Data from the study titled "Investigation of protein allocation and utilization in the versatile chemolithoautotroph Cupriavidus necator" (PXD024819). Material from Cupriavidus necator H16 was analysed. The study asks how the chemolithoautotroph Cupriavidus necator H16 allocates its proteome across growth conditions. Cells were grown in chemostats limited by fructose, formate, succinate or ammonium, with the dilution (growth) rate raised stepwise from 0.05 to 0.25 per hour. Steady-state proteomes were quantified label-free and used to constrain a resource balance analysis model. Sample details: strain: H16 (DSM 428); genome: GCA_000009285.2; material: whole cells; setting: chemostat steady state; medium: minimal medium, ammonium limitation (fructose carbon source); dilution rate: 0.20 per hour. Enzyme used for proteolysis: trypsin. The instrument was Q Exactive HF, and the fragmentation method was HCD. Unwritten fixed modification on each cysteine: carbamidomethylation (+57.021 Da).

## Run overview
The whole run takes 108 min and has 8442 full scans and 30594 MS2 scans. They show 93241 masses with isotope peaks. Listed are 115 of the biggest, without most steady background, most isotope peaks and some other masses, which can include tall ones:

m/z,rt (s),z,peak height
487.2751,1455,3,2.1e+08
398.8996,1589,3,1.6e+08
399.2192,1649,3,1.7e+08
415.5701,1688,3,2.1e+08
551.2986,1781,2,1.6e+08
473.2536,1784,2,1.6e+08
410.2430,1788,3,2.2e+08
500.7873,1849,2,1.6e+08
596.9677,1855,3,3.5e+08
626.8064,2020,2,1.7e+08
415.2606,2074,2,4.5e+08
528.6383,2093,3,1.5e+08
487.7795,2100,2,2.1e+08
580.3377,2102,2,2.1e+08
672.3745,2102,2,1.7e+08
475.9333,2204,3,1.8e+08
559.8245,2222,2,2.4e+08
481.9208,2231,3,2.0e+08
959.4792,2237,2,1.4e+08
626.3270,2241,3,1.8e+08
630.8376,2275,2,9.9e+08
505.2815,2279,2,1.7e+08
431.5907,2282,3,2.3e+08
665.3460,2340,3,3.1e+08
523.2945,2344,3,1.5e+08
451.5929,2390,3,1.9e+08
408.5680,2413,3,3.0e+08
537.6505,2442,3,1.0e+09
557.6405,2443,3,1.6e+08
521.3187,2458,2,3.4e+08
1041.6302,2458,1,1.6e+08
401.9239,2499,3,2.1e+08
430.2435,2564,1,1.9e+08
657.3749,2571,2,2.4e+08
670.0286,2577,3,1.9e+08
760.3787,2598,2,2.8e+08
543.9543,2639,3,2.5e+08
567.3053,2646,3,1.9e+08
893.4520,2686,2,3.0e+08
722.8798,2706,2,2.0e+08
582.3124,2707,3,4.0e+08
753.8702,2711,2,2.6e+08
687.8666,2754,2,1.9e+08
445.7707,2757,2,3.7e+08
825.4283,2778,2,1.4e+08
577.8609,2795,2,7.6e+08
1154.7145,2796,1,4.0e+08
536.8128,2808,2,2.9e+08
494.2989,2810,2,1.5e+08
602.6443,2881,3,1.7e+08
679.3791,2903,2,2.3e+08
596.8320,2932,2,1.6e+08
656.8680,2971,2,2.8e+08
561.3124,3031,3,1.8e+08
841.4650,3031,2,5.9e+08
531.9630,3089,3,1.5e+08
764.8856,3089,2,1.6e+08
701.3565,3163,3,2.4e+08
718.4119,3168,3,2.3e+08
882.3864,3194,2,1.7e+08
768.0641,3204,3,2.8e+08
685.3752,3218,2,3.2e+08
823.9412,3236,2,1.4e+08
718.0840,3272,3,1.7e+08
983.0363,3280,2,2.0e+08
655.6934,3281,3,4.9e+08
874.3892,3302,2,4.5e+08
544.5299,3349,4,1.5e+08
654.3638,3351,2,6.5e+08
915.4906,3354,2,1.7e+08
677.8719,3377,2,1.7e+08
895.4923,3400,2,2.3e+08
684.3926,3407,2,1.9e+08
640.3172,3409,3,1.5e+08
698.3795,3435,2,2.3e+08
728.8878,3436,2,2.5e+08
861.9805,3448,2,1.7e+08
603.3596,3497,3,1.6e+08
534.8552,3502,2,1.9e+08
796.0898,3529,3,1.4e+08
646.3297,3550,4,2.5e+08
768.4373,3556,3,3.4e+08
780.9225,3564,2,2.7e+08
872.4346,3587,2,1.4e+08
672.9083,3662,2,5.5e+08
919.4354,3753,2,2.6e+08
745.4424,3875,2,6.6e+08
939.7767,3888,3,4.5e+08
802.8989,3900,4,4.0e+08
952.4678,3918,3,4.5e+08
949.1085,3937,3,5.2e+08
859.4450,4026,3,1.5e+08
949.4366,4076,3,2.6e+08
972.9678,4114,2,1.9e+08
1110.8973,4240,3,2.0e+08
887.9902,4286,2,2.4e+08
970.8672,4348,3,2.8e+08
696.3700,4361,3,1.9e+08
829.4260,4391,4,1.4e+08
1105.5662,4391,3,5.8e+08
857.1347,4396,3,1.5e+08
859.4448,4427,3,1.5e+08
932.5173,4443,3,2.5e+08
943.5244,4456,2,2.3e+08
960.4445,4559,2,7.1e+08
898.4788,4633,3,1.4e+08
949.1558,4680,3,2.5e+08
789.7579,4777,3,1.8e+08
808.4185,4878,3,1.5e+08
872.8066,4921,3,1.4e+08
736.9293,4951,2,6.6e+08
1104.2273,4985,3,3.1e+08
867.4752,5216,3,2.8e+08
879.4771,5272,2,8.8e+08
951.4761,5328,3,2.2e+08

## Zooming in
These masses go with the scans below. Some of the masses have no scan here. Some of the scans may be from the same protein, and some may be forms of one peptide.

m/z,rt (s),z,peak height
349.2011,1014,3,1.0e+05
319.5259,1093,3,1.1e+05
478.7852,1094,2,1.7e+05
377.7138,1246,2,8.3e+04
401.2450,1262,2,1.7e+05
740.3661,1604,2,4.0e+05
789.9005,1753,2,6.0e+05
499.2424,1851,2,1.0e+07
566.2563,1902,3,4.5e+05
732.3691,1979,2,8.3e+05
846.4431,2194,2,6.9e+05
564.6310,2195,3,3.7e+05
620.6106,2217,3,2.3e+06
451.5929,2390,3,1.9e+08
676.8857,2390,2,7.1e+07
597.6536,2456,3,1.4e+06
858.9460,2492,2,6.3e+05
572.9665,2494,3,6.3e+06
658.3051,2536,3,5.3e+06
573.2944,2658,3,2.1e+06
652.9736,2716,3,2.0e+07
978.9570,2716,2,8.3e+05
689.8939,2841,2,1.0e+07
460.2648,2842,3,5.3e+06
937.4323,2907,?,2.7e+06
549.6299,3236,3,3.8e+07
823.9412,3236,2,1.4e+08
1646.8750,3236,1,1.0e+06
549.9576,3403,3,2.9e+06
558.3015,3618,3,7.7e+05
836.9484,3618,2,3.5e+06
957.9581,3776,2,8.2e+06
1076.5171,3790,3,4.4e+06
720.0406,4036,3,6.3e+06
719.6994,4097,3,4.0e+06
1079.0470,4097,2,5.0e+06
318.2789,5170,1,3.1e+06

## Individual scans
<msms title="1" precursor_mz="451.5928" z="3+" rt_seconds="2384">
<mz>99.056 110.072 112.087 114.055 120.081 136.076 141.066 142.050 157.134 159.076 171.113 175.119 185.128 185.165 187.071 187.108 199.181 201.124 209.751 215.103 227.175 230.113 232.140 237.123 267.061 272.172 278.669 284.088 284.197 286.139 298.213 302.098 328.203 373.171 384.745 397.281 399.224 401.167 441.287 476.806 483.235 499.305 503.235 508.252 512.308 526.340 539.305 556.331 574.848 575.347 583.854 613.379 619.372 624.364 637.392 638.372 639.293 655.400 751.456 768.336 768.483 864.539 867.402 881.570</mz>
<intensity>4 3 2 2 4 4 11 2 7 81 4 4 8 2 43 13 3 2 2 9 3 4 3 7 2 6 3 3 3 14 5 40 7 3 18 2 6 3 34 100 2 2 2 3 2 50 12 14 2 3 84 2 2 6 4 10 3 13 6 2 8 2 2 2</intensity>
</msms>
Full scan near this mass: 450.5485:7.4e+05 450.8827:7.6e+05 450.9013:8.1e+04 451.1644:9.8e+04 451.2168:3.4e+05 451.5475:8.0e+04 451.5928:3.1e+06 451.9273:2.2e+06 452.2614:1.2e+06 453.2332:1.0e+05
Matches:
#1 DADVALLVGARPR (99%)
Source protein: Malate dehydrogenase (mdh, Q0K8F5)
Fragment ions: y1 = 175.119, y2 = 272.172, y4 = 499.305, y5 = 556.331, y5²⁺ = 278.669, y6 = 655.400, y6²⁺ = 328.203, y7 = 768.483, y7²⁺ = 384.745, y8 = 881.570, y8²⁺ = 441.287, y9²⁺ = 476.806, y10²⁺ = 526.340, y11²⁺ = 583.854, y12²⁺ = 619.372, b2 = 187.071, b3 = 302.098, b4 = 401.167, y5-NH3 = 539.305, y6-NH3 = 638.372, y7-NH3 = 751.456, y8-NH3 = 864.539, y11-H2O²⁺ = 574.848, b3-H2O = 284.088, a2 = 159.076, a4 = 373.171, internal AL-CO = 157.134, internal VA = 171.113, internal AL = 185.128, internal DV-CO = 187.108, internal LL-CO = 199.181, internal DV = 215.103, internal LL = 227.175, internal VAL = 284.197, internal ADV = 286.139, internal ALL = 298.213, internal VALL = 397.281, internal DVAL = 399.224, immonium R-NH3 = 112.087, y11-H2O²⁺ 13C = 575.347
Looks chimeric with: PTFHVEMFEGR, 3+, precursor 450.55. Ions: y2 = 232.140, b4 = 483.235, y4 = 508.252, y5 = 639.293, y6 = 768.336, y7 = 867.402

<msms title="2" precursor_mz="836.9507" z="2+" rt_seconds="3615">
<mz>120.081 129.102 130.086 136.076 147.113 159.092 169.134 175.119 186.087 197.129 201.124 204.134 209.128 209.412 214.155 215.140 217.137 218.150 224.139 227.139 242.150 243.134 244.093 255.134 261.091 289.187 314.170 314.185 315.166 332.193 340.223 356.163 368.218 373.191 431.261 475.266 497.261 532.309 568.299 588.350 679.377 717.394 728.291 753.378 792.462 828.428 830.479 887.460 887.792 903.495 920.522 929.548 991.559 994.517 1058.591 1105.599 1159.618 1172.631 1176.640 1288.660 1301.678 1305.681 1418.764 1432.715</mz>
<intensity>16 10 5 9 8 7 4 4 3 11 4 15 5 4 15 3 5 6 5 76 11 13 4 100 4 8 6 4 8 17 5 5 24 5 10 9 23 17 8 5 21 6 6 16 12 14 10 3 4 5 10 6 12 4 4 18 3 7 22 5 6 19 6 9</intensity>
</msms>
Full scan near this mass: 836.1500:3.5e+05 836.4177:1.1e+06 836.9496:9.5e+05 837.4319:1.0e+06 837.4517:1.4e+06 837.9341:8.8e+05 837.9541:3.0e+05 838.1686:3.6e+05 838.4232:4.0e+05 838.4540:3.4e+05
Matches:
#1 (+26.02)-DLLEANAQIFTVQGK (85%)
Source protein: Malate dehydrogenase (mdh, Q0K8F5)
Fragment ions: y1 = 147.113, y2 = 204.134, y3 = 332.193, y4 = 431.261, y5 = 532.309, y6 = 679.377, y7 = 792.462, y8 = 920.522, y9 = 991.559, y10 = 1105.599, y11 = 1176.640, y12 = 1305.681, y13 = 1418.764, b2 = 255.134, b3 = 368.218, b4 = 497.261, b5 = 568.299, b7 = 753.378, b9 = 994.517, y1-H2O = 129.102, y1-NH3 = 130.086, y3-H2O = 314.185, y3-NH3 = 315.166, y8-NH3 = 903.495, y11-NH3 = 1159.618, y12-NH3 = 1288.660, a2 = 227.139, a3 = 340.223, internal AN = 186.087, internal TV = 201.124, internal QI-CO = 214.155, internal LE-CO = 215.140, internal QI = 242.150, internal LE = 243.134, internal LEA = 314.170, immonium F = 120.081

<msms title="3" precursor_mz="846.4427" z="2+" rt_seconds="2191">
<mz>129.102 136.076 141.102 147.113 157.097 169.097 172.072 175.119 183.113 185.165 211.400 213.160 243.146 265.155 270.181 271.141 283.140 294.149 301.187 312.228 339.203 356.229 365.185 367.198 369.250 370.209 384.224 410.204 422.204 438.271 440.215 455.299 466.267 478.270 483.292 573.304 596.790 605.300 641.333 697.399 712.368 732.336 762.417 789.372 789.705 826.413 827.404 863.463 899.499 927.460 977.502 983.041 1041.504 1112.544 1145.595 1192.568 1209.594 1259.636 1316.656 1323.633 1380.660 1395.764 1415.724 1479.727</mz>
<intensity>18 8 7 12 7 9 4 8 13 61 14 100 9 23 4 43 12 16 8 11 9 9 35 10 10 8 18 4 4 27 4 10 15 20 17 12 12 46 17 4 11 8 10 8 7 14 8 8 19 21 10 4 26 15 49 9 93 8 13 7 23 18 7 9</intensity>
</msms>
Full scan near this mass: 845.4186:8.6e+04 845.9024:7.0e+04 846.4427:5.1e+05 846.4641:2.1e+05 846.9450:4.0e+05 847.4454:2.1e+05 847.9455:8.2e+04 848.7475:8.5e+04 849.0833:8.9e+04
Matches:
#1 LVVGNPANTNAYIAM(+15.99)K (99%)
Source protein: Malate dehydrogenase (mdh, Q0K8F5)
Fragment ions: y1 = 147.113, y2 = 294.149, y3 = 365.185, y4 = 478.270, y5 = 641.333, y6 = 712.368, y7 = 826.413, y8 = 927.460, y9 = 1041.504, y10 = 1112.544, y11 = 1209.594, y11²⁺ = 605.300, y12 = 1323.633, y13 = 1380.660, y14 = 1479.727, b2 = 213.160, b3 = 312.228, b4 = 369.250, b5 = 483.292, y1-H2O = 129.102, y3-CH4SO = 301.187, y7-CH4SO = 762.417, y8-CH4SO = 863.463, y9-CH4SO = 977.502, y11-CH4SO = 1145.595, y11-NH3 = 1192.568, y11-CH4SO²⁺ = 573.304, y11-NH3²⁺ = 596.790, y12-CH4SO = 1259.636, y13-CH4SO = 1316.656, y14-CH4SO = 1415.724, b5-NH3 = 466.267, a2 = 185.165, a5 = 455.299, internal PA-CO = 141.102, internal VG = 157.097, internal PA = 169.097, internal GN = 172.072, internal VGN = 271.141, internal NPA = 283.140, internal VVGN = 370.209, immonium Y = 136.076

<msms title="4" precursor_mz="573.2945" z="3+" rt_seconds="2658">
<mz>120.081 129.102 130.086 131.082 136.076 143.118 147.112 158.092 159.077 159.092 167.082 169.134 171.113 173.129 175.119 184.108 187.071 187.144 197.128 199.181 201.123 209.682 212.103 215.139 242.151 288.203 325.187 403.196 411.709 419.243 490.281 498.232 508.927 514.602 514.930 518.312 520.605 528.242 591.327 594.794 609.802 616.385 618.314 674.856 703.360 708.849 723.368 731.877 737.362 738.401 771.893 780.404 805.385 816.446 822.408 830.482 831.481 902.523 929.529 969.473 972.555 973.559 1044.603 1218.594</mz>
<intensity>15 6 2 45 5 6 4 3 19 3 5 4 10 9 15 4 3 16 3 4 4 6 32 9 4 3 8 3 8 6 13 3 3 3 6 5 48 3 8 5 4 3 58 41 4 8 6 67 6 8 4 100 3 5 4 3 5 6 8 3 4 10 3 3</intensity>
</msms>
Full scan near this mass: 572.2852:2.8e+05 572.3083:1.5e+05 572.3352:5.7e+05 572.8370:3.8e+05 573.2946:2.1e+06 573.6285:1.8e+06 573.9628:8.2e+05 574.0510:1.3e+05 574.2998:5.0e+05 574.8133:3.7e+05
Matches:
#1 SAPNLPREN(+0.98)FTAMLR (95%)
Source protein: Malate dehydrogenase (mdh, Q0K8F5)
Fragment ions: y1 = 175.119, y2 = 288.203, y3 = 419.243, y4 = 490.281, y5 = 591.327, y6 = 738.401, y10²⁺ = 618.314, y11²⁺ = 674.856, y12²⁺ = 731.877, y13²⁺ = 780.404, y13³⁺ = 520.605, b2 = 159.077, y1-NH3 = 158.092, y10-NH3 = 1218.594, y10-NH3²⁺ = 609.802, y12-NH3²⁺ = 723.368, y13-NH3²⁺ = 771.893, a2 = 131.082, internal PN-CO = 184.108, internal PN = 212.103, internal PNL = 325.187, internal PREN(+0.98) = 498.232, immonium F = 120.081

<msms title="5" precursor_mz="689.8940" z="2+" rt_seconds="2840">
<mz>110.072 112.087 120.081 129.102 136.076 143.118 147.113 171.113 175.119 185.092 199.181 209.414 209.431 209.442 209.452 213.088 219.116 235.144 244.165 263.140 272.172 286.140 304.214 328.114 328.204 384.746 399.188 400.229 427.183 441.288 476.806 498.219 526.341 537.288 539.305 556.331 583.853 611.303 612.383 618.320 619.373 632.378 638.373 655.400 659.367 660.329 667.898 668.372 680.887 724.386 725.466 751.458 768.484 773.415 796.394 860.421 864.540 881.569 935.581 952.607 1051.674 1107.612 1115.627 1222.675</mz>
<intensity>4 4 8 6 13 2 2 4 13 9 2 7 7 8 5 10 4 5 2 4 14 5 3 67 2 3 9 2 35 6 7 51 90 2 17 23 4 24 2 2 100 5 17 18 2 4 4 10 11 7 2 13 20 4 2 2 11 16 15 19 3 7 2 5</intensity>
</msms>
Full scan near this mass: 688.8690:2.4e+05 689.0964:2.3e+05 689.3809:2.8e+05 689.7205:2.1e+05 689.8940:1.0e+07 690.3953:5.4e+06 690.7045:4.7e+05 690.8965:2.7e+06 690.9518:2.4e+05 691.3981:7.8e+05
Compared with scan 1, the neutral mass is about 26.02 Da heavier. Shared peaks include scan 1's y7, y7²⁺, y8, y8²⁺, y9²⁺, y10²⁺, y11²⁺ and y12²⁺. Moved by the same mass: scan 1's b2 to 213.088, b3 to 328.114, b4 to 427.183.
Matches:
#1 (+26.02)-DADVALLVGARPR (90%)
Source protein: Malate dehydrogenase (mdh, Q0K8F5)
Fragment ions: y1 = 175.119, y2 = 272.172, y5 = 556.331, y6 = 655.400, y6²⁺ = 328.204, y7 = 768.484, y7²⁺ = 384.746, y8 = 881.569, y8²⁺ = 441.288, y9 = 952.607, y9²⁺ = 476.806, y10 = 1051.674, y10²⁺ = 526.341, y11²⁺ = 583.853, y12²⁺ = 619.373, b2 = 213.088, b3 = 328.114, b4 = 427.183, b5 = 498.219, b6 = 611.303, b7 = 724.386, b11 = 1107.612, y5-NH3 = 539.305, y6-NH3 = 638.373, y7-NH3 = 751.458, y8-NH3 = 864.540, y9-NH3 = 935.581, a2 = 185.092, a4 = 399.188, precursor-H2O²⁺ = 680.887, internal VA-CO = 143.118, internal VA = 171.113, internal ADV = 286.140, immonium R-NH3 = 112.087

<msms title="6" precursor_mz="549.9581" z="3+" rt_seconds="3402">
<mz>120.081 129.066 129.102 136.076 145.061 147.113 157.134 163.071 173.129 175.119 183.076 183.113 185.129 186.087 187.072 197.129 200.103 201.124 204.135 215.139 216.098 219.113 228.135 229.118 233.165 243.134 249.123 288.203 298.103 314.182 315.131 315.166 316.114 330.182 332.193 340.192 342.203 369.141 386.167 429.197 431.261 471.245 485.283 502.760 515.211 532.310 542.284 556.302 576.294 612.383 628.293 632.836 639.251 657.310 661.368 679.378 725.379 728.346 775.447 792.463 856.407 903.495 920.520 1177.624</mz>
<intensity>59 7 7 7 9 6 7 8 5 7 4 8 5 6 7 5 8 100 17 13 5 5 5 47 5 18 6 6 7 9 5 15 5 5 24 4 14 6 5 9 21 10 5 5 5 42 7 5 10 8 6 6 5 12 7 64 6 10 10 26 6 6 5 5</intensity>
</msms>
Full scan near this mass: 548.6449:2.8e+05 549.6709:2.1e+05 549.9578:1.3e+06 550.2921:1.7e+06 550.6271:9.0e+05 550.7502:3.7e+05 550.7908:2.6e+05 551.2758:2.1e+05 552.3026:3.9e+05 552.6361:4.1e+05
Against scan 2, this peptide measures about 25.03 Da lighter. The peaks in common include that scan's y1, y2, y3, y4, y5, y6, y7 and y8. Shifted by that mass: scan 2's b7 to 728.346.
Matches:
#1 DLLEAN(+0.98)AQIFTVQGK (98%)
Source protein: Malate dehydrogenase (mdh, Q0K8F5)
Fragment ions: y1 = 147.113, y2 = 204.135, y3 = 332.193, y4 = 431.261, y5 = 532.310, y6 = 679.378, y6²⁺ = 340.192, y7 = 792.463, y8 = 920.520, y11 = 1177.624, b2 = 229.118, b3 = 342.203, b4 = 471.245, b5 = 542.284, b6 = 657.310, b7 = 728.346, b8 = 856.407, y1-H2O = 129.102, y3-H2O = 314.182, y3-NH3 = 315.166, y6-H2O = 661.368, y8-NH3 = 903.495, a2 = 201.124, internal QG = 186.087, internal AN(+0.98) = 187.072, internal AQ = 200.103, internal LE-CO = 215.139, internal VQ = 228.135, internal LE = 243.134, internal FT = 249.123, internal EAN(+0.98)-H2O = 298.103, internal N(+0.98)AQ = 315.131, internal EAN(+0.98) = 316.114, internal AN(+0.98)AQ = 386.167, internal LEAN(+0.98) = 429.197, immonium F = 120.081

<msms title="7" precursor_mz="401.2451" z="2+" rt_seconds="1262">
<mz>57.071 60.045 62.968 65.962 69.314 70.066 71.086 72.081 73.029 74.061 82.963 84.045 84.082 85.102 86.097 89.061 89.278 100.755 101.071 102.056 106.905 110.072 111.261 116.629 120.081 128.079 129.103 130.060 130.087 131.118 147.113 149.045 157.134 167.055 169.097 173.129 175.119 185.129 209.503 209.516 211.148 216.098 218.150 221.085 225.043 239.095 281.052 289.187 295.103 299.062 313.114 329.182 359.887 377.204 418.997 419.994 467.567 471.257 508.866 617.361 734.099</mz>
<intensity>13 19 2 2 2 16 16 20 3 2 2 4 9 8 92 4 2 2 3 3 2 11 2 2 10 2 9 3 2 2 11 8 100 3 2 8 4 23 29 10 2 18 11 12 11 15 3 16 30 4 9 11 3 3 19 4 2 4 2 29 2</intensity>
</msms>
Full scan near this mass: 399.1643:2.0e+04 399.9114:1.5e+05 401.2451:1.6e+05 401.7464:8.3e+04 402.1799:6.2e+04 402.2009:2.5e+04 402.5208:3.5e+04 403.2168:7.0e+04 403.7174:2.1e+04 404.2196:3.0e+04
Matches:
#1 ALSQIAAK (25%)
Source protein: Malate dehydrogenase (mdh, Q0K8F5), if the peptide is right
Fragment ions: y1 = 147.113, y2 = 218.150, y3 = 289.187, y6 = 617.361, b2 = 185.129, y1-H2O = 129.103, y1-NH3 = 130.087, a2 = 157.134, internal SQ = 216.098, internal LSQ = 329.182, immonium S = 60.045, immonium Q-NH3 = 84.045, immonium K-NH3 = 84.082, immonium L/I = 86.097, immonium Q = 101.071

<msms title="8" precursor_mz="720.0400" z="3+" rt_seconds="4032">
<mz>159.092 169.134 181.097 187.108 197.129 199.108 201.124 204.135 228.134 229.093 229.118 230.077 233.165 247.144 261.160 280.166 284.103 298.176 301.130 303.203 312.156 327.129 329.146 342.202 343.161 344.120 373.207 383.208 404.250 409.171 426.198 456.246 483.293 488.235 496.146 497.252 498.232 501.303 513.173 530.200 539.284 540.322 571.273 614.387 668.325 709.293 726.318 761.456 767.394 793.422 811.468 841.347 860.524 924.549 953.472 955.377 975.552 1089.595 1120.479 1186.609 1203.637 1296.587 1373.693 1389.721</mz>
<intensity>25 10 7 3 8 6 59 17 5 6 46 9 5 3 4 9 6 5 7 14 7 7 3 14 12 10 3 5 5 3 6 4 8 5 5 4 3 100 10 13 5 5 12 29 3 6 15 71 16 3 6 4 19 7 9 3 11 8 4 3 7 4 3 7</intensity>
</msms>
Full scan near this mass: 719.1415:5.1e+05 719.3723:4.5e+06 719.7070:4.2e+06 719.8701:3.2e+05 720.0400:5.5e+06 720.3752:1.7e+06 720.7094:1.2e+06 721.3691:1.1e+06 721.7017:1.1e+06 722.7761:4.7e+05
Matches:
#1 DLINDPVWNNDVFLPTVGK as its M+2 isotope (99%)
Source protein: Malate dehydrogenase (mdh, Q0K8F5)
Fragment ions: y2 = 204.135, y3 = 303.203, y4 = 404.250, y5 = 501.303, y6 = 614.387, y7 = 761.456, y8 = 860.524, y9 = 975.552, y10 = 1089.595, y11 = 1203.637, y12 = 1389.721, y14²⁺ = 793.422, b2 = 229.118, b3 = 342.202, b4 = 456.246, b5 = 571.273, b6 = 668.325, b7 = 767.394, b8 = 953.472, b11 = 1296.587, y2-NH3 = 187.108, y5-H2O = 483.293, y11-NH3 = 1186.609, a2 = 201.124, internal PV-CO = 169.134, internal PT-H2O = 181.097, internal PV = 197.129, internal PT = 199.108, internal IN = 228.134, internal NN = 229.093, internal ND = 230.077, internal FL-CO = 233.165, internal VF = 247.144, internal FL = 261.160, internal PTV-H2O = 280.166, internal PTV = 298.176, internal WN = 301.130, internal DPV = 312.156, internal NDP = 327.129, internal NDV = 329.146, internal IND = 343.161, internal NND = 344.120, internal PVW = 383.208, internal NDPV = 426.198, internal PVWN = 497.252, internal DPVW = 498.232, internal WNND = 530.200, internal PVWNND = 726.318, immonium W = 159.092

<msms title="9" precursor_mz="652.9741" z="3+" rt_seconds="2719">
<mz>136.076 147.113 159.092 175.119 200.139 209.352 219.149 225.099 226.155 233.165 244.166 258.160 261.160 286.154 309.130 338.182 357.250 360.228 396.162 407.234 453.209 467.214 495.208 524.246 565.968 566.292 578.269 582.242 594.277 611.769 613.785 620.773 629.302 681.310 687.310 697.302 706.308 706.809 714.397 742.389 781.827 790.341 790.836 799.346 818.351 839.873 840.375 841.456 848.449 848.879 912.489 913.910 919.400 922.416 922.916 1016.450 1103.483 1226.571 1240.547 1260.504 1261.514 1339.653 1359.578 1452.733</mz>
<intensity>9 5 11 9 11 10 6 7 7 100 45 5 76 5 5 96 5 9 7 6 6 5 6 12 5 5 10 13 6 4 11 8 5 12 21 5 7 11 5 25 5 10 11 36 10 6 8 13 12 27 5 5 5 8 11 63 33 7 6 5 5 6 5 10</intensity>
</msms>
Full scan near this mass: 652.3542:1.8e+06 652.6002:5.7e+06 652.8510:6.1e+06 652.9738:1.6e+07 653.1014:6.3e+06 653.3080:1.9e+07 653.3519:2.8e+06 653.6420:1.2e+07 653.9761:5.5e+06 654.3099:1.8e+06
Matches:
#1 LFVWGNHSPTMYADYR (99%)
Source protein: Malate dehydrogenase (mdh, Q0K8F5)
Fragment ions: y1 = 175.119, y2 = 338.182, y3 = 453.209, y4 = 524.246, y5 = 687.310, y6 = 818.351, y7 = 919.400, y8 = 1016.450, y9 = 1103.483, y10 = 1240.547, y10²⁺ = 620.773, y12²⁺ = 706.308, y13²⁺ = 799.346, y14²⁺ = 848.879, y15²⁺ = 922.416, b2 = 261.160, b3 = 360.228, y10-H2O²⁺ = 611.769, y12-H2O²⁺ = 697.302, y13-H2O²⁺ = 790.341, y13-NH3²⁺ = 790.836, y14-H2O²⁺ = 839.873, y14-NH3²⁺ = 840.375, y15-NH3²⁺ = 913.910, a2 = 233.165, internal HS = 225.099, internal VW-CO = 258.160, internal VW = 286.154, internal GNH = 309.130, internal TMY = 396.162, internal WGNH = 495.208, immonium Y = 136.076, immonium W = 159.092, y12²⁺ 13C = 706.809, y15²⁺ 13C = 922.916

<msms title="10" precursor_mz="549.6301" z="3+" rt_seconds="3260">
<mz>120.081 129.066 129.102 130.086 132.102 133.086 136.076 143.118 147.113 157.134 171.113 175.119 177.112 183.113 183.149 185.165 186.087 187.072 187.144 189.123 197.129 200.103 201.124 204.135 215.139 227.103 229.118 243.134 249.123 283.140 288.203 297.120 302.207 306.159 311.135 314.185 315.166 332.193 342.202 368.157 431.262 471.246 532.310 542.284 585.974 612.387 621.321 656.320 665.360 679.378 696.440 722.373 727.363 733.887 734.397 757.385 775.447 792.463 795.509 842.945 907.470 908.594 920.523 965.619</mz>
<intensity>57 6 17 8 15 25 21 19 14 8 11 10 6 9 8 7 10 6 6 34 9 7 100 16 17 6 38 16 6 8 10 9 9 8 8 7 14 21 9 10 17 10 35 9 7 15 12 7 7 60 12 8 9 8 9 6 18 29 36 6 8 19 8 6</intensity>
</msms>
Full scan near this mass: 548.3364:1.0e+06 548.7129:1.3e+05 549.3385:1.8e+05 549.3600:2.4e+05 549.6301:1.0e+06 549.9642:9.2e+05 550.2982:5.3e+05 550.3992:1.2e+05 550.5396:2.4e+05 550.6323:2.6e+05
Compared with scan 6, the neutral mass is about 0.98 Da lighter. The peaks in common include that scan's y1, y2, y3, y4, y5, y6, y7 and y8. Shifted by that mass: scan 6's b6 to 656.320, b7 to 727.363.
Matches:
#1 DLLEANAQIFTVQGK (99%)
Source protein: Malate dehydrogenase (mdh, Q0K8F5)
Fragment ions: y1 = 147.113, y2 = 204.135, y3 = 332.193, y4 = 431.262, y5 = 532.310, y6 = 679.378, y7 = 792.463, y8 = 920.523, b2 = 229.118, b3 = 342.202, b4 = 471.246, b5 = 542.284, b6 = 656.320, b7 = 727.363, y1-H2O = 129.102, y1-NH3 = 130.086, y3-H2O = 314.185, y3-NH3 = 315.166, a2 = 201.124, internal AN = 186.087, internal AQ = 200.103, internal LE-CO = 215.139, internal LE = 243.134, internal FT = 249.123, immonium F = 120.081

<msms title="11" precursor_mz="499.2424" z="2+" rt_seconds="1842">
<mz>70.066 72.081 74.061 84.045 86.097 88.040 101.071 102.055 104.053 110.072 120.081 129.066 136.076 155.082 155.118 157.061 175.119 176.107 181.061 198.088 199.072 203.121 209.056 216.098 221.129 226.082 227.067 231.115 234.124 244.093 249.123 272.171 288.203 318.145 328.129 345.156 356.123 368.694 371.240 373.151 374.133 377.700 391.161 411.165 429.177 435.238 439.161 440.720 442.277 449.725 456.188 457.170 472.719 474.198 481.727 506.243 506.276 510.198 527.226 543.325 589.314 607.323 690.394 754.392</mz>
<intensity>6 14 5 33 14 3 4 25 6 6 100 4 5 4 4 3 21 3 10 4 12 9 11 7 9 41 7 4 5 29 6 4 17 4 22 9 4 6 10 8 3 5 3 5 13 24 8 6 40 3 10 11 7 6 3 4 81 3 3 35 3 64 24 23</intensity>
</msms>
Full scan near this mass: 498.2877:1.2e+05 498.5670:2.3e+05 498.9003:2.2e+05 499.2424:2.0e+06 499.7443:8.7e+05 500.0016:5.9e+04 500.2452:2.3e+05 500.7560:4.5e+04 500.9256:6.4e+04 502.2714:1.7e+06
Matches:
#1 ENFTAM(+15.99)LR (99%)
Source protein: Malate dehydrogenase (mdh, Q0K8F5)
Fragment ions: y1 = 175.119, y2 = 288.203, y3 = 435.238, y4 = 506.276, y5 = 607.323, y6 = 754.392, y6²⁺ = 377.700, b2 = 244.093, b3 = 391.161, y3-CH4SO = 371.240, y4-CH4SO = 442.277, y5-CH4SO = 543.325, y5-H2O = 589.314, y6-CH4SO = 690.394, y6-H2O²⁺ = 368.694, b2-H2O = 226.082, b2-NH3 = 227.067, b3-H2O = 373.151, b3-NH3 = 374.133, b4-H2O = 474.198, a1 = 102.055, a2 = 216.098, internal FT-CO = 221.129, internal FT-H2O = 231.115, internal FT = 249.123, immonium T = 74.061, immonium E-H2O = 84.045, immonium L/I = 86.097, immonium M = 104.053, immonium F = 120.081

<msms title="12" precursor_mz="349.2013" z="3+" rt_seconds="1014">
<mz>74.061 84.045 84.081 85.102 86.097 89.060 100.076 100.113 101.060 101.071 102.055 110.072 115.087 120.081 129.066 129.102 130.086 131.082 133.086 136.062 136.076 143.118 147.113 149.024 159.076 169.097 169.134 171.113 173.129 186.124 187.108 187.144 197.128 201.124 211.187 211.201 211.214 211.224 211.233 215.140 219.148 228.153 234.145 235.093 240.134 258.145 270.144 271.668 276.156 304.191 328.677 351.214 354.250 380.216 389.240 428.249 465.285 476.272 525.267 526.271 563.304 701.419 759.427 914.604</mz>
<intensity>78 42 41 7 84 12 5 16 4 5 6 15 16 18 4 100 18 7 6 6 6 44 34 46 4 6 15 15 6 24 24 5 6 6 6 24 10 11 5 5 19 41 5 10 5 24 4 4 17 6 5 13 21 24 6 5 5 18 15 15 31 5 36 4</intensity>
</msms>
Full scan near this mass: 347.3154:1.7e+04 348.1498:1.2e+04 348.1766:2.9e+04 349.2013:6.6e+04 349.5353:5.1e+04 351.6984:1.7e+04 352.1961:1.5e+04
Matches:
#1 TGKPVSSIEK (99%)
Source protein: Malate dehydrogenase (mdh, Q0K8F5)
Fragment ions: y1 = 147.113, y1²⁺ = 74.061, y2 = 276.156, y3 = 389.240, y4 = 476.272, y5 = 563.304, y7 = 759.427, y7²⁺ = 380.216, b2 = 159.076, y1-H2O = 129.102, y1-NH3 = 130.086, y2-H2O = 258.145, b3-NH3 = 270.144, b5-H2O = 465.285, a2 = 131.082, immonium E-H2O = 84.045, immonium K-NH3 = 84.081, immonium L/I = 86.097, immonium E = 102.055

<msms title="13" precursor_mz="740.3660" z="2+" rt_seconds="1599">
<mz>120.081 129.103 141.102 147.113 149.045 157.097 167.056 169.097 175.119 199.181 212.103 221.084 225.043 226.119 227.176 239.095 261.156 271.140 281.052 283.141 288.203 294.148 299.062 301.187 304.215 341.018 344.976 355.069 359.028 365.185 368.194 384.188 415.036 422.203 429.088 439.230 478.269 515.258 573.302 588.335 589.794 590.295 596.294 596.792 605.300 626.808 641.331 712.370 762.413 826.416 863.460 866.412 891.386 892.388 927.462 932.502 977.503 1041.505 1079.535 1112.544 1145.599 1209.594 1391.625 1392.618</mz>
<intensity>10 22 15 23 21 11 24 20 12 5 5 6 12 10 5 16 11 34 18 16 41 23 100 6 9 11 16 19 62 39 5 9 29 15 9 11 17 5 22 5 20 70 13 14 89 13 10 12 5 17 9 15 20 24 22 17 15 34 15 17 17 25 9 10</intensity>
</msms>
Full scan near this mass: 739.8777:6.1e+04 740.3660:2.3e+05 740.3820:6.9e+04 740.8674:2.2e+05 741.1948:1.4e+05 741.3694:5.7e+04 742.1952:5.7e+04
Against scan 3, the neutral mass is about 212.15 Da lighter. Shared peaks include scan 3's y5, y6, y7, y8, y9, y10, y11 and y11²⁺. Shifted by that mass: scan 3's b4 to 157.097 (b2 here), b5 to 271.140 (b3 here).
Matches:
#1 VGNPANTNAYIAM(+15.99)K (99%)
Source protein: Malate dehydrogenase (mdh, Q0K8F5)
Fragment ions: y1 = 147.113, y2 = 294.148, y3 = 365.185, y4 = 478.269, y5 = 641.331, y6 = 712.370, y7 = 826.416, y8 = 927.462, y9 = 1041.505, y10 = 1112.544, y11 = 1209.594, y11²⁺ = 605.300, b2 = 157.097, b3 = 271.140, b4 = 368.194, b5 = 439.230, y3-CH4SO = 301.187, y7-CH4SO = 762.413, y8-CH4SO = 863.460, y9-CH4SO = 977.503, y11-CH4SO = 1145.599, y11-CH4SO²⁺ = 573.302, y11-H2O²⁺ = 596.294, y11-NH3²⁺ = 596.792, b5-NH3 = 422.203, a2 = 129.103, internal NPA = 283.141, internal PANT = 384.188

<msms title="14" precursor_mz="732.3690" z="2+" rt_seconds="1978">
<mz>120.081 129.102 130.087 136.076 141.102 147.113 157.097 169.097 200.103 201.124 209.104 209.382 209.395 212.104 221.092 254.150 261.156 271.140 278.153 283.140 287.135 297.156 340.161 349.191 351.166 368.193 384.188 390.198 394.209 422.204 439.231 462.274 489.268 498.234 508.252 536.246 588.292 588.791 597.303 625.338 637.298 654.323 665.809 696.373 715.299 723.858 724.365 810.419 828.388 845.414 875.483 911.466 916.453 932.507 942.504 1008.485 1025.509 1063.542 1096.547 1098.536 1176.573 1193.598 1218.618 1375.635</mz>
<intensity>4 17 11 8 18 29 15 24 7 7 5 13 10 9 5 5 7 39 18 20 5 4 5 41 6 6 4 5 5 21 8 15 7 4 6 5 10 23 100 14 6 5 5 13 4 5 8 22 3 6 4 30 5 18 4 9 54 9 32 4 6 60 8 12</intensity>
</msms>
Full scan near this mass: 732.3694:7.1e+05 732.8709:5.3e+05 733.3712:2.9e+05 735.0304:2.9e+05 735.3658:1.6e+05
Relative to scan 13, this peptide measures about 15.99 Da lighter. Shared peaks include scan 13's b2, b3, b4, b5 and y1. Moved by the same mass: that scan's y2 to 278.153, y3 to 349.191, y4 to 462.274, y5 to 625.338, y6 to 696.373.
Matches:
#1 VGNPANTNAYIAMK (99%)
Source protein: Malate dehydrogenase (mdh, Q0K8F5)
Fragment ions: y1 = 147.113, y2 = 278.153, y3 = 349.191, y4 = 462.274, y5 = 625.338, y6 = 696.373, y7 = 810.419, y8 = 911.466, y9 = 1025.509, y10 = 1096.547, y11 = 1193.598, y11²⁺ = 597.303, b2 = 157.097, b3 = 271.140, b4 = 368.193, b5 = 439.231, b7 = 654.323, y1-NH3 = 130.087, y9-NH3 = 1008.485, y11-NH3 = 1176.573, y11-H2O²⁺ = 588.292, y11-NH3²⁺ = 588.791, b4-NH3 = 351.166, b5-NH3 = 422.204, b6-NH3 = 536.246, b7-NH3 = 637.298, a2 = 129.102, precursor-NH3²⁺ = 723.858, internal PA-CO = 141.102, internal PA = 169.097, internal NP = 212.104, internal NPA = 283.140, internal ANT = 287.135, internal GNPA = 340.161, internal PANT = 384.188, internal PANTN = 498.234, immonium Y = 136.076, precursor-NH3²⁺ 13C = 724.365

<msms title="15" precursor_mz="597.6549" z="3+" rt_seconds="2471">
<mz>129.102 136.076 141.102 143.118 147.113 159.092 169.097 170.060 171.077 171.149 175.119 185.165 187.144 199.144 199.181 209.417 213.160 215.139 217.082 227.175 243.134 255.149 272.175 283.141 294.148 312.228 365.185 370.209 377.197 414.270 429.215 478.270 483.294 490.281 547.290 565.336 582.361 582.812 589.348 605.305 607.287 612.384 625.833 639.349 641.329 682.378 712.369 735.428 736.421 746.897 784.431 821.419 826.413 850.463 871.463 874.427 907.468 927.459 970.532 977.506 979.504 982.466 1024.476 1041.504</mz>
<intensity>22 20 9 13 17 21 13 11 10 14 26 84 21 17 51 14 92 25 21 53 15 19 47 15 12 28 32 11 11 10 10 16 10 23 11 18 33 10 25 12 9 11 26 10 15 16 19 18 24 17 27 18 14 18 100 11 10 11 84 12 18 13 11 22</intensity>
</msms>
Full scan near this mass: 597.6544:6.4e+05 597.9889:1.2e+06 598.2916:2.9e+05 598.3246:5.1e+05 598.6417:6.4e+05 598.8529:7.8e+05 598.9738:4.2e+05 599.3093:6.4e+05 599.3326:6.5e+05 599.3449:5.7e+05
Relative to scan 3, this peptide measures about 99.07 Da heavier. Recurring here: that scan's y3, y4, y5, y6, y7, y8, y9 and y11²⁺. Shifted by that mass: scan 3's b2 to 312.228 (b3 here), b5 to 582.361 (b6 here).
Matches:
#1 VLVVGNPANTNAYIAM(+15.99)K (99%)
Source protein: Malate dehydrogenase (mdh, Q0K8F5)
Fragment ions: y1 = 147.113, y2 = 294.148, y3 = 365.185, y4 = 478.270, y5 = 641.329, y6 = 712.369, y7 = 826.413, y8 = 927.459, y9 = 1041.504, y11²⁺ = 605.305, b2 = 213.160, b3 = 312.228, b6 = 582.361, y1-H2O = 129.102, y4-CH4SO = 414.270, y9-CH4SO = 977.506, y9-NH3 = 1024.476, b6-NH3 = 565.336, a2 = 185.165, internal NPA = 283.141, internal VVGN = 370.209, immonium Y = 136.076

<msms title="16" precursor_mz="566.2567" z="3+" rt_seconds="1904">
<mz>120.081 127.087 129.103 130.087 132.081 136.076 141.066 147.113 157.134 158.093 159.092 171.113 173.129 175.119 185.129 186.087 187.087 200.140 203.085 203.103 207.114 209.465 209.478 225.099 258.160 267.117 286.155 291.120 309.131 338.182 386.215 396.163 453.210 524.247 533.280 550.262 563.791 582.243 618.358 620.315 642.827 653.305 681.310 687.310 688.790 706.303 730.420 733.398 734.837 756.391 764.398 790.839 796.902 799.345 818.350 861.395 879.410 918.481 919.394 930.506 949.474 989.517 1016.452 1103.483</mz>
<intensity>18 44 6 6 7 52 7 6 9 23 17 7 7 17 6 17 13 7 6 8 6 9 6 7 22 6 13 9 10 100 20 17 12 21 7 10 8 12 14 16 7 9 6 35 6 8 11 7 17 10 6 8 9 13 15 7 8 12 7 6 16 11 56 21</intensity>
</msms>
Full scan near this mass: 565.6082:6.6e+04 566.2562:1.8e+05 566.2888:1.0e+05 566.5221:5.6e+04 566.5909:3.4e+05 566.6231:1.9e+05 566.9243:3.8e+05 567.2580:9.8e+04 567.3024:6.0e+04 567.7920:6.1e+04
Relative to scan 9, this peptide measures about 260.15 Da lighter. Recurring here: that scan's y4, y5, y6, y7, y8, y9, y12²⁺ and y13²⁺.
Matches:
#1 VWGNHSPTMYADYR (99%)
Source protein: Malate dehydrogenase (mdh, Q0K8F5)
Fragment ions: y1 = 175.119, y2 = 338.182, y3 = 453.210, y4 = 524.247, y5 = 687.310, y6 = 818.350, y7 = 919.394, y8 = 1016.452, y9 = 1103.483, y12²⁺ = 706.303, y13²⁺ = 799.345, b2 = 286.155, b6 = 681.310, b8 = 879.410, y1-NH3 = 158.093, y13-NH3²⁺ = 790.839, b8-H2O = 861.395, a2 = 258.160, internal HS = 225.099, internal GNH = 309.131, internal GNHS = 396.163, immonium Y = 136.076, immonium W = 159.092

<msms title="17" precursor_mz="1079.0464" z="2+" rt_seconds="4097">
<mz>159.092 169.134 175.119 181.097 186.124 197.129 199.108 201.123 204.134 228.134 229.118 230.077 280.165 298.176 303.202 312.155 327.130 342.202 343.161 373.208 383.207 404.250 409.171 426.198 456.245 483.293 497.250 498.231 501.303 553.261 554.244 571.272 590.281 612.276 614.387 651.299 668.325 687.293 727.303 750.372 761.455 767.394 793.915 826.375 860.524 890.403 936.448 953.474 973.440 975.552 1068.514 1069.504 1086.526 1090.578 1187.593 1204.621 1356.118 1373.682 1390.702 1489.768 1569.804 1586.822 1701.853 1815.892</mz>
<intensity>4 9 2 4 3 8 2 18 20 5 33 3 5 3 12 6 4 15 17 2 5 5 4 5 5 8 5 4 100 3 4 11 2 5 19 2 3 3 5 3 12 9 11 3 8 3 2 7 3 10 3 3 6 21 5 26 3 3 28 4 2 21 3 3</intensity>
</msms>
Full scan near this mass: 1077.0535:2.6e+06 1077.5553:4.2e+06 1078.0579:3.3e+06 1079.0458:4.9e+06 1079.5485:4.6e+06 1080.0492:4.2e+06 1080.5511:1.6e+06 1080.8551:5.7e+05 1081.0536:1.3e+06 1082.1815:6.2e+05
Matches:
#1 DLINDPVWNN(+0.98)DVFLPTVGK (95%)
Source protein: Malate dehydrogenase (mdh, Q0K8F5)
Fragment ions: y2 = 204.134, y3 = 303.202, y4 = 404.250, y5 = 501.303, y6 = 614.387, y7 = 761.455, y8 = 860.524, y9 = 975.552, y10 = 1090.578, y11 = 1204.621, y12 = 1390.702, y13 = 1489.768, y14 = 1586.822, y14²⁺ = 793.915, y15 = 1701.853, y16 = 1815.892, b2 = 229.118, b3 = 342.202, b4 = 456.245, b5 = 571.272, b6 = 668.325, b7 = 767.394, b8 = 953.474, y2-H2O = 186.124, y5-H2O = 483.293, y11-NH3 = 1187.593, y12-NH3 = 1373.682, y14-NH3 = 1569.804, b5-H2O = 553.261, b5-NH3 = 554.244, b6-NH3 = 651.299, b7-NH3 = 750.372, b8-NH3 = 936.448, a2 = 201.123, internal PV-CO = 169.134, internal PT-H2O = 181.097, internal PV = 197.129, internal PT = 199.108, internal IN = 228.134, internal ND = 230.077, internal PTV-H2O = 280.165, internal PTV = 298.176, internal DPV = 312.155, internal NDP = 327.130, internal IND = 343.161, internal PVW = 383.207, internal NDPV = 426.198, internal PVWN = 497.250, internal DPVW = 498.231, internal PVWNN(+0.98) = 612.276, internal PVWNN(+0.98)D = 727.303, immonium W = 159.092

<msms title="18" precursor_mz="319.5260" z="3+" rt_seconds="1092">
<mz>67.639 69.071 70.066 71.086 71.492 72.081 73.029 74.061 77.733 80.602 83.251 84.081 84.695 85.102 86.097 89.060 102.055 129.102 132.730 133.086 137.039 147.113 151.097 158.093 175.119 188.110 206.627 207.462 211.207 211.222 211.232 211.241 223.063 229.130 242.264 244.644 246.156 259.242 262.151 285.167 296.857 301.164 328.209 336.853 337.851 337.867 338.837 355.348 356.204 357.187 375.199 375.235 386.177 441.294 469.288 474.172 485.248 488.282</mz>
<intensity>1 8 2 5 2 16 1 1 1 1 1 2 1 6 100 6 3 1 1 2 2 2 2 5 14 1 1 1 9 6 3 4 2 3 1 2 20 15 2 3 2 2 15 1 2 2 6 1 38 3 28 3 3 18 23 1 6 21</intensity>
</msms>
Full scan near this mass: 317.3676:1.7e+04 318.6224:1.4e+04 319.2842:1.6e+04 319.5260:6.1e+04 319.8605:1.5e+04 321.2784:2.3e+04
Matches:
#1 RGAAIIEAR (99%)
Source protein: Malate dehydrogenase (mdh, Q0K8F5)
Fragment ions: y1 = 175.119, y2 = 246.156, y3 = 375.199, y4 = 488.282, y4²⁺ = 244.644, b3 = 285.167, b4 = 356.204, b5 = 469.288, y1-NH3 = 158.093, y2-NH3 = 229.130, y3-H2O = 357.187, a4 = 328.209, a5 = 441.294, immonium L/I = 86.097, immonium E = 102.055

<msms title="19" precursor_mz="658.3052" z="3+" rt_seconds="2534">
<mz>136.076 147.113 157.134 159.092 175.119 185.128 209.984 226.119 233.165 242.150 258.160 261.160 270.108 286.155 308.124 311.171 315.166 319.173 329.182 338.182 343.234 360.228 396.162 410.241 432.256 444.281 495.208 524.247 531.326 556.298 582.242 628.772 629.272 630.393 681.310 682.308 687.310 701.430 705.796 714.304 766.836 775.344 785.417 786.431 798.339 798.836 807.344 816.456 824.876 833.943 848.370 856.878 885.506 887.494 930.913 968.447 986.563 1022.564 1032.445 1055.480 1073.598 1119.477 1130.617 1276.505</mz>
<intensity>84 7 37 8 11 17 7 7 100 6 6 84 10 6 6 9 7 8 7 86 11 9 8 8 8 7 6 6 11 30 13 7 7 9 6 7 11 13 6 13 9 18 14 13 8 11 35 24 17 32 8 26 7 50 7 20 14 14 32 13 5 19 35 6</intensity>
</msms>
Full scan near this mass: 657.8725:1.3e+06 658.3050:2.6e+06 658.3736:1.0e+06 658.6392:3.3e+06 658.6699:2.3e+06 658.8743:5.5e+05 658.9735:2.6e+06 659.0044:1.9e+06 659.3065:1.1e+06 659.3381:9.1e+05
Compared with scan 9, the neutral mass is about 15.99 Da heavier. The peaks in common include that scan's b2, b3, y1, y2, y4 and y5. Shifted by that mass, divided by the ion's charge: that scan's y8 to 1032.445, y9 to 1119.477, y10²⁺ to 628.772, y12²⁺ to 714.304, y13²⁺ to 807.344.
Matches:
#1 LFVWGNHSPTM(+15.99)YADYR (99%)
Source protein: Malate dehydrogenase (mdh, Q0K8F5)
Fragment ions: y1 = 175.119, y2 = 338.182, y4 = 524.247, y5 = 687.310, y8 = 1032.445, y9 = 1119.477, y10²⁺ = 628.772, y12²⁺ = 714.304, y13²⁺ = 807.344, y14²⁺ = 856.878, b2 = 261.160, b3 = 360.228, y8-CH4SO = 968.447, y9-CH4SO = 1055.480, y12-CH4SO²⁺ = 682.308, y12-NH3²⁺ = 705.796, y13-CH4SO²⁺ = 775.344, y13-H2O²⁺ = 798.339, y13-NH3²⁺ = 798.836, y14-CH4SO²⁺ = 824.876, y14-NH3²⁺ = 848.370, a2 = 233.165, internal VW-CO = 258.160, internal VW = 286.155, internal GNHS = 396.162, internal WGNH = 495.208, immonium Y = 136.076, immonium W = 159.092, y10²⁺ 13C = 629.272
Looks chimeric with: SGYPGDLYVHVNVETPVK, 3+, precursor 658.67. Ions: y1 = 147.113, b3 = 308.124, y3 = 343.234, y4 = 444.281, y7 = 786.431, y8 = 885.506, y9 = 1022.564

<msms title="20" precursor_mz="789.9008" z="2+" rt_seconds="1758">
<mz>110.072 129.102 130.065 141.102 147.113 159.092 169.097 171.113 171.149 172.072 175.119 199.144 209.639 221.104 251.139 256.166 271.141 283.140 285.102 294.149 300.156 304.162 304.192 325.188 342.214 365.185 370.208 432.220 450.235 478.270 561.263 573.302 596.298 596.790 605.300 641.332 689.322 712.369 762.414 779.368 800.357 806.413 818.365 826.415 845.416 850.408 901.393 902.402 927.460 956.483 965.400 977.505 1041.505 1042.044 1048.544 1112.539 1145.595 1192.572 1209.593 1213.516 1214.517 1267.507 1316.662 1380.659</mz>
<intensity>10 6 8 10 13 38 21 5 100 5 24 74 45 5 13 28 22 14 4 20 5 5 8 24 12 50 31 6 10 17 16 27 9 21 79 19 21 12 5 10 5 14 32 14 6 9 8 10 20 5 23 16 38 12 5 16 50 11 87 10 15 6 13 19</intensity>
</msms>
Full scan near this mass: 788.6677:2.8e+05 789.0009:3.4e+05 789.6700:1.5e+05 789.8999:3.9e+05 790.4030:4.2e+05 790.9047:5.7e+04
Compared with scan 13, the neutral mass is about 99.07 Da heavier. Recurring here: that scan's y5, y6, y7, y8, y9, y10, y11 and y11²⁺. Shifted by that mass: that scan's b2 to 256.166 (b3 here), b3 to 370.208 (b4 here).
Matches:
#1 VVGNPANTNAYIAM(+15.99)K (99%)
Source protein: Malate dehydrogenase (mdh, Q0K8F5)
Fragment ions: y1 = 147.113, y2 = 294.149, y3 = 365.185, y4 = 478.270, y5 = 641.332, y6 = 712.369, y7 = 826.415, y8 = 927.460, y9 = 1041.505, y10 = 1112.539, y11 = 1209.593, y11²⁺ = 605.300, y13 = 1380.659, b2 = 199.144, b3 = 256.166, b4 = 370.208, y1-H2O = 129.102, y7-CH4SO = 762.414, y9-CH4SO = 977.505, y10-CH4SO = 1048.544, y11-CH4SO = 1145.595, y11-NH3 = 1192.572, y11-CH4SO²⁺ = 573.302, y11-H2O²⁺ = 596.298, y11-NH3²⁺ = 596.790, y13-CH4SO = 1316.662, b5-NH3 = 450.235, b9-NH3 = 850.408, a2 = 171.149, a4 = 342.214, internal PA-CO = 141.102, internal PA = 169.097, internal GN = 172.072, internal VGN = 271.141, internal NPA = 283.140

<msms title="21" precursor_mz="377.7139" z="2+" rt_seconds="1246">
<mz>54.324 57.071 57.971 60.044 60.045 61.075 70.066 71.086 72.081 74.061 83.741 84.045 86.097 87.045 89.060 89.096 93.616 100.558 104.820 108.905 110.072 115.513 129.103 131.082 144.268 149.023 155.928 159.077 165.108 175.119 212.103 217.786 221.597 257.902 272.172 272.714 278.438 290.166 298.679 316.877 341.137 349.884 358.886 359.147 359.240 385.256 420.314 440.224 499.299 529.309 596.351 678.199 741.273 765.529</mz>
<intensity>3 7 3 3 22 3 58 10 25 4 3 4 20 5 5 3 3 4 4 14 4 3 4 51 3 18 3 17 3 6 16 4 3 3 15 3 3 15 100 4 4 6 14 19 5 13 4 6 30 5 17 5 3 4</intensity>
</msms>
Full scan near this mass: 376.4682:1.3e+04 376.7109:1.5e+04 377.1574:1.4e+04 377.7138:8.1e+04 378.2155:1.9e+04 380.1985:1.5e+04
Against scan 4, this peptide measures about 963.45 Da lighter. The peaks in common include scan 4's b2 and y1. Shifted by that mass, divided by the ion's charge: that scan's y13²⁺ to 298.679 (y5²⁺ here).
Matches:
#1 SAPNLPR (99%)
Source protein: Malate dehydrogenase (mdh, Q0K8F5)
Fragment ions: y1 = 175.119, y2 = 272.172, y3 = 385.256, y4 = 499.299, y5 = 596.351, y5²⁺ = 298.679, b2 = 159.077, y5-NH3²⁺ = 290.166, a1 = 60.045, a2 = 131.082, internal PN = 212.103, immonium P = 70.066, immonium L/I = 86.097

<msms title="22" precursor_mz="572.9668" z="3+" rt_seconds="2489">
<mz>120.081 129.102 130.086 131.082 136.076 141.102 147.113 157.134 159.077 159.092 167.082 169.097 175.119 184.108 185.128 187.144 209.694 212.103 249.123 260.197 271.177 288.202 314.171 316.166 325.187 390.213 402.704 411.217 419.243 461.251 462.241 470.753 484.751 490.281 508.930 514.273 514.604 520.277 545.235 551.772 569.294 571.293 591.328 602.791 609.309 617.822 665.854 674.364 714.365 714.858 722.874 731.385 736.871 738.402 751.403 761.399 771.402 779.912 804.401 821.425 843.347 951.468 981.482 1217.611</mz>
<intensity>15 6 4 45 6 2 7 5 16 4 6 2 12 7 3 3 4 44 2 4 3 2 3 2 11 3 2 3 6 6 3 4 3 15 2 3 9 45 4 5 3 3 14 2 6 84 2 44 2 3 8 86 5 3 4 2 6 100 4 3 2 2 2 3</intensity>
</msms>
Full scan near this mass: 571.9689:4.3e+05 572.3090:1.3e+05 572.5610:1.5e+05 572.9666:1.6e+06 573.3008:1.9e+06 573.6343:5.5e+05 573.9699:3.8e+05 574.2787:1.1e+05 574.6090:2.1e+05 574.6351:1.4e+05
Against scan 4, the neutral mass is about 0.98 Da lighter. The peaks in common include that scan's b2, y1, y2, y3, y4, y5 and y6. Shifted by that mass, divided by the ion's charge: scan 4's y10²⁺ to 617.822, y11²⁺ to 674.364, y12²⁺ to 731.385, y13²⁺ to 779.912, y13³⁺ to 520.277.
Matches:
#1 SAPNLPRENFTAMLR (99%)
Source protein: Malate dehydrogenase (mdh, Q0K8F5)
Fragment ions: y1 = 175.119, y2 = 288.202, y3 = 419.243, y4 = 490.281, y5 = 591.328, y6 = 738.402, y8 = 981.482, y9²⁺ = 569.294, y10²⁺ = 617.822, y11²⁺ = 674.364, y12²⁺ = 731.385, y13²⁺ = 779.912, y13³⁺ = 520.277, b2 = 159.077, y2-NH3 = 271.177, y10-NH3 = 1217.611, y10-NH3²⁺ = 609.309, y11-NH3²⁺ = 665.854, y12-NH3²⁺ = 722.874, y13-NH3²⁺ = 771.402, a2 = 131.082, internal AP-CO = 141.102, internal AP = 169.097, internal PN-CO = 184.108, internal PN = 212.103, internal FT = 249.123, internal AML = 316.166, internal PNL = 325.187, immonium F = 120.081

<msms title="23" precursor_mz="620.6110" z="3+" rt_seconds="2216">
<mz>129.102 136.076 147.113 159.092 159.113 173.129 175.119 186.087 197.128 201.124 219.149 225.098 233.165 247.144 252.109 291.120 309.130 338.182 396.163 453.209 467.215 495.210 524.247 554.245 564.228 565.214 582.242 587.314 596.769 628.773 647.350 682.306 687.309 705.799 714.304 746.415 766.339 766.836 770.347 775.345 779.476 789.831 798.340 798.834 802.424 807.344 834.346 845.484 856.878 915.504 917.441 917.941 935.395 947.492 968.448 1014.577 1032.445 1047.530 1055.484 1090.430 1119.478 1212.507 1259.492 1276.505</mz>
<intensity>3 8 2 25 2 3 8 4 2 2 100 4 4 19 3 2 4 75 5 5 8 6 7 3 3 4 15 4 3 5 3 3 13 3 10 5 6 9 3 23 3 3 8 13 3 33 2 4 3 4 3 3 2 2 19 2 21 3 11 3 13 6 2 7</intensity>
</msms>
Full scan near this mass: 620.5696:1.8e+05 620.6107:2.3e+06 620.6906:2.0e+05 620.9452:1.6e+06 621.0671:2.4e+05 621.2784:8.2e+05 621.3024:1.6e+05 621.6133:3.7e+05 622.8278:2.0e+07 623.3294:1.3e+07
Against scan 19, this peptide measures about 113.08 Da lighter. Recurring here: that scan's y4, y5, y8, y9, y10²⁺, y12²⁺, y13²⁺ and y14²⁺. Shifted by that mass: that scan's b3 to 247.144 (b2 here).
Matches:
#1 FVWGNHSPTM(+15.99)YADYR (99%)
Source protein: Malate dehydrogenase (mdh, Q0K8F5)
Fragment ions: y1 = 175.119, y2 = 338.182, y3 = 453.209, y4 = 524.247, y5 = 687.309, y6 = 834.346, y7 = 935.395, y8 = 1032.445, y9 = 1119.478, y10²⁺ = 628.773, y12²⁺ = 714.304, y13²⁺ = 807.344, y14²⁺ = 856.878, b2 = 247.144, y6-CH4SO = 770.347, y8-CH4SO = 968.448, y9-CH4SO = 1055.484, y10-CH4SO²⁺ = 596.769, y12-CH4SO²⁺ = 682.306, y13-CH4SO²⁺ = 775.345, y13-H2O²⁺ = 798.340, y13-NH3²⁺ = 798.834, a2 = 219.149, internal HS = 225.098, internal NH = 252.109, internal GNH = 309.130, internal GNHS = 396.163, internal WGNH = 495.210, immonium Y = 136.076, immonium W = 159.092

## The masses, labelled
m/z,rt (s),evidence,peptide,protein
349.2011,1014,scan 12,TGKPVSSIEK,mdh
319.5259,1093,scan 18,RGAAIIEAR,mdh
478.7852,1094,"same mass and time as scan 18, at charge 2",RGAAIIEAR,mdh
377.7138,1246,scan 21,SAPNLPR,mdh
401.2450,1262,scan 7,ALSQIAAK (only a guess),"mdh, if the peptide is right"
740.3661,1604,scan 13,VGNPANTNAYIAM(+15.99)K,mdh
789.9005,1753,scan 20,VVGNPANTNAYIAM(+15.99)K,mdh
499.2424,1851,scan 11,ENFTAM(+15.99)LR,mdh
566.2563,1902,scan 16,VWGNHSPTMYADYR,mdh
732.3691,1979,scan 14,VGNPANTNAYIAMK,mdh
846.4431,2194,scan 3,LVVGNPANTNAYIAM(+15.99)K,mdh
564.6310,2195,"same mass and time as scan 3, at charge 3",LVVGNPANTNAYIAM(+15.99)K,mdh
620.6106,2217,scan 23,FVWGNHSPTM(+15.99)YADYR,mdh
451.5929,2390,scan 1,DADVALLVGARPR,mdh
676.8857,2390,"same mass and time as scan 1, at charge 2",DADVALLVGARPR,mdh
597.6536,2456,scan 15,VLVVGNPANTNAYIAM(+15.99)K,mdh
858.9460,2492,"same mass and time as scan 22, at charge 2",SAPNLPRENFTAMLR,mdh
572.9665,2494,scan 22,SAPNLPRENFTAMLR,mdh
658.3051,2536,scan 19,LFVWGNHSPTM(+15.99)YADYR,mdh
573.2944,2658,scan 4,SAPNLPREN(+0.98)FTAMLR,mdh
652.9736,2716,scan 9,LFVWGNHSPTMYADYR,mdh
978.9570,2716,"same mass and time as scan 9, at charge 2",LFVWGNHSPTMYADYR,mdh
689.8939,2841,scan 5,(+26.02)-DADVALLVGARPR,mdh
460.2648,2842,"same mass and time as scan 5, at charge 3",(+26.02)-DADVALLVGARPR,mdh
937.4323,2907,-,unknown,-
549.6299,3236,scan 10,DLLEANAQIFTVQGK,mdh
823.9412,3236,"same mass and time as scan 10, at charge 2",DLLEANAQIFTVQGK,mdh
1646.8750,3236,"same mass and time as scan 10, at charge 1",DLLEANAQIFTVQGK,mdh
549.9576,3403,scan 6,DLLEAN(+0.98)AQIFTVQGK,mdh
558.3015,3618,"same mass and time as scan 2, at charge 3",(+26.02)-DLLEANAQIFTVQGK,mdh
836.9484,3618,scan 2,(+26.02)-DLLEANAQIFTVQGK,mdh
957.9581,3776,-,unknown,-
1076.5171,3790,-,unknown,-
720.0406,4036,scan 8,DLINDPVWNNDVFLPTVGK as its M+2 isotope,mdh
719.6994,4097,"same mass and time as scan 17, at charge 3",DLINDPVWNN(+0.98)DVFLPTVGK,mdh
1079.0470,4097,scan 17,DLINDPVWNN(+0.98)DVFLPTVGK,mdh
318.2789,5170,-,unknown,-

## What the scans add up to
- Scans 1, 2, 3, 4, 5, 6, 8, 9, 10, 11, 12, 13, 14, 15, 16, 17, 18, 19, 20, 21, 22 and 23: 15 peptides of Malate dehydrogenase (mdh, Q0K8F5). These scans cover residues 81-93, 101-115, 127-158, 172-197 and 208-235 of its 327 residues. Scan 7 may belong here too.